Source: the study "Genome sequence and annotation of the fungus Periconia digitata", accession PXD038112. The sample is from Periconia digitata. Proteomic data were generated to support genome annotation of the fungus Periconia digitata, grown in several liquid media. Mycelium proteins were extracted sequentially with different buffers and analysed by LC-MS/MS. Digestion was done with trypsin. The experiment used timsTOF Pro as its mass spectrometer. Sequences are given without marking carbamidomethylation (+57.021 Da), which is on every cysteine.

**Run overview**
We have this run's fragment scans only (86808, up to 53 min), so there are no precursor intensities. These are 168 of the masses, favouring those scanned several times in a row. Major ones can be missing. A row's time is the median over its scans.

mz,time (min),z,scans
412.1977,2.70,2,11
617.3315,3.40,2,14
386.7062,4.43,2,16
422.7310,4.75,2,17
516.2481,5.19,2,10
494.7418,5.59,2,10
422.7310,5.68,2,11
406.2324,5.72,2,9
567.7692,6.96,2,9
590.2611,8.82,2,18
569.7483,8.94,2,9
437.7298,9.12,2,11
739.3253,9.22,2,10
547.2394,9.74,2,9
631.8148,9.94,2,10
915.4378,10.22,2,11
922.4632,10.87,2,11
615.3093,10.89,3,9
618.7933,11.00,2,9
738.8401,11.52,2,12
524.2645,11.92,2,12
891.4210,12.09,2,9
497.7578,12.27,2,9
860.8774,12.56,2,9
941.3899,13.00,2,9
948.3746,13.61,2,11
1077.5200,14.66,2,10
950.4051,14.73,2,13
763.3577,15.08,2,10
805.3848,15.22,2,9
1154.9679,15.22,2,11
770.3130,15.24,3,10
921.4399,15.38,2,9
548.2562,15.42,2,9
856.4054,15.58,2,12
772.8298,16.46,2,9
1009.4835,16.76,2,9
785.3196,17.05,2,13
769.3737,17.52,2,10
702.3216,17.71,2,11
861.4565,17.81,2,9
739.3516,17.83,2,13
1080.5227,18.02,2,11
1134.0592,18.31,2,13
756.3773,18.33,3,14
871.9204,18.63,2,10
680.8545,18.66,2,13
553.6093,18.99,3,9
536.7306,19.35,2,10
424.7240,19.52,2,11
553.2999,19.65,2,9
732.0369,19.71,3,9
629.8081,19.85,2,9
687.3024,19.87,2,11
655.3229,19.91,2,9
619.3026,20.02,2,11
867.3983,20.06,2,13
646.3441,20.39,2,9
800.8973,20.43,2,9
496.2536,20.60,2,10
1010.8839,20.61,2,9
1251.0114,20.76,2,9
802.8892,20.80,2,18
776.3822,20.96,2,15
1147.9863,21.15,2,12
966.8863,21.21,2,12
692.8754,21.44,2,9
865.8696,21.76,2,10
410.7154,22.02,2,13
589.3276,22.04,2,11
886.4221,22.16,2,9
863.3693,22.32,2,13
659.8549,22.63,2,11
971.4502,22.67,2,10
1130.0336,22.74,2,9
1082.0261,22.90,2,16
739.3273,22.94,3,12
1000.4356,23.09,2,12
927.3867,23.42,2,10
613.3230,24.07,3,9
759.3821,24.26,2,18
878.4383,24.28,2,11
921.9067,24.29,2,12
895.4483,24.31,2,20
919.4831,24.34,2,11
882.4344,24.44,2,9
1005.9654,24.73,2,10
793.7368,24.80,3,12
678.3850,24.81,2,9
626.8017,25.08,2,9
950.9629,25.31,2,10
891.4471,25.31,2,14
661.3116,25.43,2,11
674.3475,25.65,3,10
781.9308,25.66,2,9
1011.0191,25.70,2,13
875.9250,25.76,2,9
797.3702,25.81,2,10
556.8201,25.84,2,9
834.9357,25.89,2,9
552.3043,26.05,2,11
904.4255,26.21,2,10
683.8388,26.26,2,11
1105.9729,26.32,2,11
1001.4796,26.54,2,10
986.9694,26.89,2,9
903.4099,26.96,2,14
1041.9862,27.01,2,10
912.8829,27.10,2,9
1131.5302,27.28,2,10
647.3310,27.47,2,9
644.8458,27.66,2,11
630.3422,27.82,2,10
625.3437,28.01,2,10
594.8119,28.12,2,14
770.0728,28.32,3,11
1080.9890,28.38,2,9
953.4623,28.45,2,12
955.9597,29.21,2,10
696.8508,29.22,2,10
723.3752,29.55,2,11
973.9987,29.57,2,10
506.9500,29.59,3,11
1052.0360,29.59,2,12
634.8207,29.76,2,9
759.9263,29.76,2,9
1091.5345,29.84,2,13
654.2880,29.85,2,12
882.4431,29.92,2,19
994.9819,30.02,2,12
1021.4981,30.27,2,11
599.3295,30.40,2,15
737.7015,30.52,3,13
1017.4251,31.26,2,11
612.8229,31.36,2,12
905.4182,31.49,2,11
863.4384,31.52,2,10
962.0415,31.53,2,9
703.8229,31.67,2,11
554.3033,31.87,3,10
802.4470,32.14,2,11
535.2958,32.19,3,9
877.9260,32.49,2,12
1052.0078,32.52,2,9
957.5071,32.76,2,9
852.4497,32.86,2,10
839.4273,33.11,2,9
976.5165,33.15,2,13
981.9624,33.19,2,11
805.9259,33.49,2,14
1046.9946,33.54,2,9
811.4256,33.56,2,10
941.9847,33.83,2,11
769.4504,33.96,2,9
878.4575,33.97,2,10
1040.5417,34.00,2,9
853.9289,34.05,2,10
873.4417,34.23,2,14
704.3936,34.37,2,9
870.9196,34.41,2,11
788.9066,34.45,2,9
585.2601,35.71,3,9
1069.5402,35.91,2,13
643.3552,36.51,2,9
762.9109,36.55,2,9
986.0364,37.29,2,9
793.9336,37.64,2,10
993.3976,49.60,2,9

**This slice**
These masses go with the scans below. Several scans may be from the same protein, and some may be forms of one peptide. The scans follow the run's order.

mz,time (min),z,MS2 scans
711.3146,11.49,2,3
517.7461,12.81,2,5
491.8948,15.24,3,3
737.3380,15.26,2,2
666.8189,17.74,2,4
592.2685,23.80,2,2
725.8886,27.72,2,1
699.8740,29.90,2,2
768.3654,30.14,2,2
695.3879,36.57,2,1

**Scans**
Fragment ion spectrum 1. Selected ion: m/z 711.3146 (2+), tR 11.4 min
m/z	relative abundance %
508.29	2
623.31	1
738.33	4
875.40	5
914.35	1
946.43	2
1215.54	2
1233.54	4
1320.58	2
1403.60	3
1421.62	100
Matched peaks: [(508.29, "y4"), (623.31, "y5 +D"), (738.33, "y6 +D"), (875.40, "y7 +H"), (946.43, "y8 +A"), (1233.54, "y11 +TDA"), (1320.58, "y12 +S"), (914.35, "b9"), (1215.54, "y11-H2O"), (1421.62, "prec")]
Shortlist:
1. TSTDAAHDDFVSR (confident, 99%)
Protein: CN hydrolase domain-containing protein (PDIGIT_LOCUS9534, A0A9W4UI82)

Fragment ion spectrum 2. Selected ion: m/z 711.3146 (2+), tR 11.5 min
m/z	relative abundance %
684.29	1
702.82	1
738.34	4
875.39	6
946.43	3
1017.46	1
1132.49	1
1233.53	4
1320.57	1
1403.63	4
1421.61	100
Same precursor as scan 1 and at about the same time. Recurring here: that scan's y6, y7, y8, y11 and y12.
Matched peaks: [(738.34, "y6"), (875.39, "y7 +H"), (946.43, "y8 +A"), (1017.46, "y9 +A"), (1132.49, "y10 +D"), (1233.53, "y11 +T"), (1320.57, "y12 +S"), (684.29, "b7"), (1421.61, "prec")]
Shortlist:
1. TSTDAAHDDFVSR (confident, 99%)
Protein: CN hydrolase domain-containing protein (PDIGIT_LOCUS9534, A0A9W4UI82)

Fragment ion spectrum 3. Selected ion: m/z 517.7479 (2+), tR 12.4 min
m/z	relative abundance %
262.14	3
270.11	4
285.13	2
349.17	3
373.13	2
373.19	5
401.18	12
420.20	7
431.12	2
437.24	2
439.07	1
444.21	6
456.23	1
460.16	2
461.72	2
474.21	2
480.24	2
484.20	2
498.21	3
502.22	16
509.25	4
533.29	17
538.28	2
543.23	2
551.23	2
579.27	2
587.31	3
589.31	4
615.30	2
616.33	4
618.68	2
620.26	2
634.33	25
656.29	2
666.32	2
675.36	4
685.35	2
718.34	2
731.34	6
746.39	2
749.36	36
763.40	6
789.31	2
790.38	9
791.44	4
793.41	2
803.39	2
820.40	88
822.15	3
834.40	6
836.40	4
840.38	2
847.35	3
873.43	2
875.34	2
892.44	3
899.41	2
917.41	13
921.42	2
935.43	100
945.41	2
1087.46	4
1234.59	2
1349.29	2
Matched peaks: [(262.14, "y2 +DK"), (349.17, "y3 +S"), (420.20, "y4 +A"), (533.29, "y5 +I"), (634.33, "y6 +T"), (749.36, "y7 +D"), (820.40, "y8 +A"), (935.43, "y9 +D"), (502.22, "b5"), (615.30, "b6 +I"), (616.33, "y6-H2O"), (731.34, "y7-H2O"), (803.39, "y8-NH3"), (917.41, "y9-H2O"), (484.20, "b5-H2O")]
Shortlist:
1. VDADTIASDK (confident, 99%)
Protein: type I protein arginine methyltransferase (PDIGIT_LOCUS3822, A0A9W4U9C5)

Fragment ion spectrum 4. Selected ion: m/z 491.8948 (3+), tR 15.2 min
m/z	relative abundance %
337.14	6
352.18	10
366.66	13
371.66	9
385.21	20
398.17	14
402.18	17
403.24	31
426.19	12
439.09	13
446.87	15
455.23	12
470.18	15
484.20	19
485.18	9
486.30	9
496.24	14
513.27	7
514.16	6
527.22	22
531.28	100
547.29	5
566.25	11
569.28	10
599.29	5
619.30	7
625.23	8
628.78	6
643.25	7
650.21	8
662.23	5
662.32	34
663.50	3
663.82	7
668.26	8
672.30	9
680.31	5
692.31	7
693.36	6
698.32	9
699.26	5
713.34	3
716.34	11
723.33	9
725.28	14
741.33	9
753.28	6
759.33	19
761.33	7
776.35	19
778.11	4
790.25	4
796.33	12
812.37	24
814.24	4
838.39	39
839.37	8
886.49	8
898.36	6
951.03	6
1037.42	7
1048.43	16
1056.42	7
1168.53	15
Matched peaks: [(531.28, "y4"), (662.32, "y5 +M"), (776.35, "y6 +N"), (455.23, "b4"), (569.28, "b5 +N"), (698.32, "b6 +E"), (812.37, "b7 +N"), (385.21, "y3-NH3"), (513.27, "y4-H2O"), (759.33, "y6-NH3"), (680.31, "b6-H2O"), (398.17, "b7-NH3^2")]
Shortlist:
1. AVHFNENMEQVR (fairly confident, 90%)
Protein: CBM21 domain-containing protein (PDIGIT_LOCUS10038, A0A9W4ULN3)

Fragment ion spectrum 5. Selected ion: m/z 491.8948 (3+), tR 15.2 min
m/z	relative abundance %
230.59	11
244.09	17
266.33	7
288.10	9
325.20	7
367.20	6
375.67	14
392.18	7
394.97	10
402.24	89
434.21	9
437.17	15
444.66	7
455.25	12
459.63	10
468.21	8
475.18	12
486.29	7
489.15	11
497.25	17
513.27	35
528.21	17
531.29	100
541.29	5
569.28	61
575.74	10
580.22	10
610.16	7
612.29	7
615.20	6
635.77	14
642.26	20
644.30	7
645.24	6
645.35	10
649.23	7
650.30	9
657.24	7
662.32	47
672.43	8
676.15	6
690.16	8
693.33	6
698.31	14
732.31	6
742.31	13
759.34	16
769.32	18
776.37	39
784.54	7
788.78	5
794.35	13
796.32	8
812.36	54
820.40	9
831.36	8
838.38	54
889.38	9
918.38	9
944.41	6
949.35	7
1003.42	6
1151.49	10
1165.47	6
The same precursor as scan 4 and at about the same time. Recurring here: scan 4's b5, b6, b7, y4, y5 and y6.
Matched peaks: [(402.24, "y3 +QVR"), (531.29, "y4 +E"), (662.32, "y5 +M"), (776.37, "y6 +N"), (455.25, "b4"), (569.28, "b5 +N"), (698.31, "b6 +E"), (812.36, "b7 +N"), (650.30, "b11^2"), (513.27, "y4-H2O"), (759.34, "y6-NH3"), (794.35, "b7-H2O"), (528.21, "b9-NH3^2"), (541.29, "a5"), (244.09, "internal NE")]
Shortlist:
1. AVHFNENMEQVR (confident, 99%)
Protein: CBM21 domain-containing protein (PDIGIT_LOCUS10038, A0A9W4ULN3)

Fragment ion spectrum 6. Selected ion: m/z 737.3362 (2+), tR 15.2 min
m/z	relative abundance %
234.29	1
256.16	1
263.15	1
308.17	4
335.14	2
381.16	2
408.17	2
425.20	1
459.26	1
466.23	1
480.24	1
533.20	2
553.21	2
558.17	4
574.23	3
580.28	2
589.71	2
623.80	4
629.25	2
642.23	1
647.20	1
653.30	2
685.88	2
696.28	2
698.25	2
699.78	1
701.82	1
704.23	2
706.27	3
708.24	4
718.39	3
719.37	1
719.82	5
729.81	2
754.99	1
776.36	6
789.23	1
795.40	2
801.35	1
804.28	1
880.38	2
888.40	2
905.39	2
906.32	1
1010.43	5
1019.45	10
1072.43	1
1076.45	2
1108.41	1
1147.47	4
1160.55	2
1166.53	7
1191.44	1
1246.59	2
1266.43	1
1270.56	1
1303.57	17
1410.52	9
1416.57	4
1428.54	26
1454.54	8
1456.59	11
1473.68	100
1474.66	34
Matched peaks: [(776.36, "y6"), (1019.45, "y8 +NE"), (1166.53, "y9 +F"), (1303.57, "y10 +H"), (701.82, "y11^2 +V"), (308.17, "b3 +AVH"), (1473.68, "prec")]
Shortlist:
1. AVHFNENMEQVR (fairly confident, 90%)
Protein: CBM21 domain-containing protein (PDIGIT_LOCUS10038, A0A9W4ULN3)

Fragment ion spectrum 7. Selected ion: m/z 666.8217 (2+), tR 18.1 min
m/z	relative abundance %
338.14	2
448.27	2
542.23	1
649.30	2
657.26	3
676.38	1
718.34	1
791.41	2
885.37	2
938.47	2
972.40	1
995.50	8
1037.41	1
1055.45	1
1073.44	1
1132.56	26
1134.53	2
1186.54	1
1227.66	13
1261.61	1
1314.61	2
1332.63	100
Matched peaks: [(448.27, "y4"), (676.38, "y6 +VE"), (791.41, "y7 +D"), (938.47, "y8 +F"), (995.50, "y9 +G"), (1132.56, "y10 +H"), (1261.61, "y11 +E"), (338.14, "b3 +AEH"), (542.23, "b5 +GF"), (657.26, "b6 +D"), (885.37, "b8 +VE"), (972.40, "b9 +S"), (1073.44, "b10 +T"), (1186.54, "b11 +I"), (1055.45, "b10-H2O"), (1332.63, "prec")]
Shortlist:
1. AEHGFDVESTIK (confident, 99%)
Protein: type I protein arginine methyltransferase (PDIGIT_LOCUS3822, A0A9W4U9C5)

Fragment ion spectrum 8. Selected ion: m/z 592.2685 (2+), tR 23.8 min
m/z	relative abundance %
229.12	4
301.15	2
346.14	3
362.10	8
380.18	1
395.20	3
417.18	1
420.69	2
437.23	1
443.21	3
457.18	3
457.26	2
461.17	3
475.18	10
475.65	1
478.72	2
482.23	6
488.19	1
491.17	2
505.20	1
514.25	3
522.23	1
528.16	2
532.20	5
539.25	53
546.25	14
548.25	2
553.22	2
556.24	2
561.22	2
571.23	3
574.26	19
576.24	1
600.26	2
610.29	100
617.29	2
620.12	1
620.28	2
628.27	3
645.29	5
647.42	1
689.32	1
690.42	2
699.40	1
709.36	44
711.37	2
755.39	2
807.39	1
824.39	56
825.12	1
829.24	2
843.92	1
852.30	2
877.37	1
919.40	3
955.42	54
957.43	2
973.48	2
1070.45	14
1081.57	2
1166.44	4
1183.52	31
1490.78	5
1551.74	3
Matched peaks: [(395.20, "y3 +YGR"), (482.23, "y4 +S"), (539.25, "y5 +G"), (610.29, "y6 +A"), (709.36, "y7 +V"), (824.39, "y8 +D"), (955.42, "y9 +M"), (1070.45, "y10 +D"), (229.12, "b2 +LD"), (475.18, "b4 +MD"), (574.26, "b5 +V"), (645.29, "b6 +A"), (522.23, "y5-NH3"), (457.18, "b4-H2O"), (556.24, "b5-H2O"), (617.29, "a6"), (362.10, "internal DMD"), (461.17, "internal DMDV")]
Shortlist:
1. LDMDVAGSYGR (confident, 99%)
Protein: CN hydrolase domain-containing protein (PDIGIT_LOCUS9534, A0A9W4UI82)

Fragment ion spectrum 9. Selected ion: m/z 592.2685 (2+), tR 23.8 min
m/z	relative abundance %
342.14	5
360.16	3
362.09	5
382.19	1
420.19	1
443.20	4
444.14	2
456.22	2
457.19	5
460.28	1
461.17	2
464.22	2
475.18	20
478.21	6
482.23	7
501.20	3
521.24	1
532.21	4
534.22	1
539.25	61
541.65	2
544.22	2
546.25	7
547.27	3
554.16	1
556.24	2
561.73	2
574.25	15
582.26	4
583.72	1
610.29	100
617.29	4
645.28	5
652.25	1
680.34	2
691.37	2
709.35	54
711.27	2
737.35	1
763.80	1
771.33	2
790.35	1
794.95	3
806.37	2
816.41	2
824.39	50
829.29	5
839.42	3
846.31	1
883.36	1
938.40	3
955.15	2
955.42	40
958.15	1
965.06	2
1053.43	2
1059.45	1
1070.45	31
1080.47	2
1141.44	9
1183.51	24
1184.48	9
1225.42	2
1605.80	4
The same precursor as scan 8 and at about the same time. Shared peaks include scan 8's b6, y4, y5, y6, y7, y8, y9 and y10.
Matched peaks: [(482.23, "y4"), (539.25, "y5 +G"), (610.29, "y6 +A"), (709.35, "y7 +V"), (824.39, "y8 +D"), (955.42, "y9 +M"), (478.21, "y9^2"), (1070.45, "y10 +D"), (360.16, "b3 +LDM"), (475.18, "b4 +D"), (574.25, "b5 +V"), (645.28, "b6 +A"), (464.22, "y4-H2O"), (521.24, "y5-H2O"), (806.37, "y8-H2O"), (938.40, "y9-NH3"), (1053.43, "y10-NH3"), (342.14, "b3-H2O"), (556.24, "b5-H2O"), (771.33, "b8-H2O"), (617.29, "a6"), (461.17, "internal DMDV")]
Shortlist:
1. LDMDVAGSYGR (confident, 99%)
Protein: CN hydrolase domain-containing protein (PDIGIT_LOCUS9534, A0A9W4UI82)

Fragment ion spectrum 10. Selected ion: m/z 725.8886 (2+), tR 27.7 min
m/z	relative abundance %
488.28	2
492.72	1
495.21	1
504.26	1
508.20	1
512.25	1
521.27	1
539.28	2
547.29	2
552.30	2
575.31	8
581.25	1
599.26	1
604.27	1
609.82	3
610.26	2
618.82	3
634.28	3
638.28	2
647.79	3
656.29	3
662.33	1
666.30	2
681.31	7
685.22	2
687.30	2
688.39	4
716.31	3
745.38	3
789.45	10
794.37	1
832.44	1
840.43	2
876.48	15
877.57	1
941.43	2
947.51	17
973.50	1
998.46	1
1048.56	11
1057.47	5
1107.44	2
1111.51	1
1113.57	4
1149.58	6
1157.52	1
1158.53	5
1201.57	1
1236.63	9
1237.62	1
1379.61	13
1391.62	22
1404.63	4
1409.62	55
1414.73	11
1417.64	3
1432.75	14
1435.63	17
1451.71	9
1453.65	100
Matched peaks: [(488.28, "y4"), (688.39, "y6 +LS"), (789.45, "y7 +T"), (947.51, "y9 +AS"), (1048.56, "y10 +T"), (1149.58, "y11 +T"), (1236.63, "y12 +S"), (618.82, "y12^2"), (504.26, "b5"), (575.31, "b6 +A"), (662.33, "b7 +S"), (876.48, "b9 +TL"), (609.82, "y12-H2O^2"), (745.38, "b8-H2O")]
Shortlist:
1. TLSTTASTLSALER (confident, 99%)
Protein: CN hydrolase domain-containing protein (PDIGIT_LOCUS9534, A0A9W4UI82)

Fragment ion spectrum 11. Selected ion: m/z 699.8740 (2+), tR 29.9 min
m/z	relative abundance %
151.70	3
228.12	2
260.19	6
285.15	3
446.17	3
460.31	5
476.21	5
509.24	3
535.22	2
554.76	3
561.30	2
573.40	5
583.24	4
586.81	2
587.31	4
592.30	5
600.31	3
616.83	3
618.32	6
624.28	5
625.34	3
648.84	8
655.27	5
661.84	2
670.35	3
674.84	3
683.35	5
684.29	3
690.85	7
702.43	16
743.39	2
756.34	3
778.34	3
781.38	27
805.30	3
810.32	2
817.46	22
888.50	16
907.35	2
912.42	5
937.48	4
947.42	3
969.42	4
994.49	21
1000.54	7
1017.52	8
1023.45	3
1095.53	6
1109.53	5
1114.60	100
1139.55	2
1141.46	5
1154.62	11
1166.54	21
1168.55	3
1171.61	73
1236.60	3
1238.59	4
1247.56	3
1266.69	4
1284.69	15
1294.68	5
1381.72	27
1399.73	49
Matched peaks: [(260.19, "y2 +IK"), (460.31, "y4 +TV"), (573.40, "y5 +L"), (702.43, "y6 +E"), (817.46, "y7 +D"), (888.50, "y8 +A"), (1017.52, "y9 +E"), (1114.60, "y10 +P"), (1171.61, "y11 +G"), (1284.69, "y12 +L"), (285.15, "b3 +NLG"), (1139.55, "b11"), (1266.69, "y12-H2O"), (1023.45, "b10-NH3"), (690.85, "prec-H2O^2")]
Shortlist:
1. NLGPEADELTVIK (confident, 99%)
Protein: type I protein arginine methyltransferase (PDIGIT_LOCUS3822, A0A9W4U9C5)

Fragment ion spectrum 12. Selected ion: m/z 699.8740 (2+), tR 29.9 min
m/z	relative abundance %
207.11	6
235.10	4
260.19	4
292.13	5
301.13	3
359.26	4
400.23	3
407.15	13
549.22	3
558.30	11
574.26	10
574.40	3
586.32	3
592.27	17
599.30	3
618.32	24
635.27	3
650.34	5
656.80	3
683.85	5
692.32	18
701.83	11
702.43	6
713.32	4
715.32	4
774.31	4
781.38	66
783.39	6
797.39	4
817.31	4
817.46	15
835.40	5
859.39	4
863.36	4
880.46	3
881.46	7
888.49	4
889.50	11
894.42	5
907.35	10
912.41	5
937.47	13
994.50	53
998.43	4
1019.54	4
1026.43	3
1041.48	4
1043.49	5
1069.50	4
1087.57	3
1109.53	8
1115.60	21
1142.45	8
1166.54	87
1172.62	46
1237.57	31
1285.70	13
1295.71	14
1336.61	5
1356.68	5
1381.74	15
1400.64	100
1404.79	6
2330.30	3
The same precursor as scan 11 and at about the same time. Shared peaks include scan 11's y2, y6, y7 and y8.
Matched peaks: [(260.19, "y2 +IK"), (359.26, "y3 +V"), (702.43, "y6 +ELT"), (817.46, "y7 +D"), (888.49, "y8 +A"), (400.23, "y7-H2O^2")]
Shortlist:
1. NLGPEADELTVIK (fairly confident, 90%)
Protein: type I protein arginine methyltransferase (PDIGIT_LOCUS3822, A0A9W4U9C5)

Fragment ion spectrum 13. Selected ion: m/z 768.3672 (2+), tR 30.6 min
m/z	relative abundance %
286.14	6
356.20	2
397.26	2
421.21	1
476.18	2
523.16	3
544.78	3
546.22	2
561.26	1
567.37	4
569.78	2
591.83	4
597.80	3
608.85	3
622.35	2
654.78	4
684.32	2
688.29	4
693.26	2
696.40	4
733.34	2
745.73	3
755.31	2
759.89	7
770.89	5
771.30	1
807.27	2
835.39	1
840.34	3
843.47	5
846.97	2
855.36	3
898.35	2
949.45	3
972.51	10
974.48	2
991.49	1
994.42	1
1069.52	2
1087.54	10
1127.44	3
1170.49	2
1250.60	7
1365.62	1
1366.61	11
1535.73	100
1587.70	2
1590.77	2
Matched peaks: [(397.26, "y3 +LHK"), (696.40, "y6 +EAV"), (843.47, "y7 +F"), (972.51, "y8 +E"), (1087.54, "y9 +D"), (1250.60, "y10 +Y"), (1365.62, "y11 +D"), (286.14, "b3 +AVD"), (693.26, "b6 +YDE"), (840.34, "b7 +F"), (1069.52, "y9-H2O"), (546.22, "b5-H2O"), (1535.73, "prec")]
Shortlist:
1. AVDYDEFEAVLHK (confident, 99%)
Protein: type I protein arginine methyltransferase (PDIGIT_LOCUS3822, A0A9W4U9C5)

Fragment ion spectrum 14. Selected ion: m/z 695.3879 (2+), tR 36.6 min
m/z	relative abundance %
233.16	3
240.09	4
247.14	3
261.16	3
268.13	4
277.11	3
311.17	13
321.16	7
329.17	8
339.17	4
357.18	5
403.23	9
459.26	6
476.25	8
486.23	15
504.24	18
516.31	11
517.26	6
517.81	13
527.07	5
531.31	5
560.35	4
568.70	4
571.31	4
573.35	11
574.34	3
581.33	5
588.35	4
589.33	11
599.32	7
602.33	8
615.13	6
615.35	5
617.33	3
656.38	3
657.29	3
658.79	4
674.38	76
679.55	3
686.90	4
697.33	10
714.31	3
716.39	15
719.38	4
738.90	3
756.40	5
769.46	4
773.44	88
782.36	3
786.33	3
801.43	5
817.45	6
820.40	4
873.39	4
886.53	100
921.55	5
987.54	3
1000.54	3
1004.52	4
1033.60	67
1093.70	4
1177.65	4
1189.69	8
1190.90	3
Matched peaks: [(403.23, "y3 +VER"), (516.31, "y4 +L"), (674.38, "y6 +TG"), (773.44, "y7 +V"), (886.53, "y8 +I"), (1033.60, "y9 +F"), (1189.69, "y11 +GV"), (357.18, "b4"), (504.24, "b5 +F"), (617.33, "b6 +I"), (716.39, "b7 +V"), (817.45, "b8 +T"), (987.54, "b10 +GL"), (656.38, "y6-H2O"), (339.17, "b4-H2O"), (486.23, "b5-H2O"), (599.32, "b6-H2O"), (476.25, "a5"), (589.33, "a6"), (233.16, "internal FI-CO"), (261.16, "internal FI")]
Shortlist:
1. EAGVFIVTGLVER (confident, 99%)
Protein: CN hydrolase domain-containing protein (PDIGIT_LOCUS9534, A0A9W4UI82)

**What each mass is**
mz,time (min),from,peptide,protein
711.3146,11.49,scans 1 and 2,TSTDAAHDDFVSR,CN hydrolase domain-containing protein (A0A9W4UI82)
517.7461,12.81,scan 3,VDADTIASDK,type I protein arginine methyltransferase (A0A9W4U9C5)
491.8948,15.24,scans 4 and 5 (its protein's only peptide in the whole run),AVHFNENMEQVR,CBM21 domain-containing protein (A0A9W4ULN3) (rests on one peptide)
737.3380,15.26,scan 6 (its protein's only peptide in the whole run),AVHFNENMEQVR,CBM21 domain-containing protein (A0A9W4ULN3) (rests on one peptide)
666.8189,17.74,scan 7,AEHGFDVESTIK,type I protein arginine methyltransferase (A0A9W4U9C5)
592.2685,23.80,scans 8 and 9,LDMDVAGSYGR,CN hydrolase domain-containing protein (A0A9W4UI82)
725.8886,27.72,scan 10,TLSTTASTLSALER,CN hydrolase domain-containing protein (A0A9W4UI82)
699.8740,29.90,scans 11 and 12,NLGPEADELTVIK,type I protein arginine methyltransferase (A0A9W4U9C5)
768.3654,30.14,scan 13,AVDYDEFEAVLHK,type I protein arginine methyltransferase (A0A9W4U9C5)
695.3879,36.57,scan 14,EAGVFIVTGLVER,CN hydrolase domain-containing protein (A0A9W4UI82)

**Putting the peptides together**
- Scans 1, 2, 8, 9, 10 and 14: 4 peptides of CN hydrolase domain-containing protein (PDIGIT_LOCUS9534, A0A9W4UI82). These scans cover residues 14-27, 120-132, 353-365 and 404-414 of its 432 residues.
- Scans 3, 7, 11, 12 and 13: 4 peptides of type I protein arginine methyltransferase (PDIGIT_LOCUS3822, A0A9W4U9C5). These scans cover residues 48-72, 92-101 and 127-139 of its 504 residues.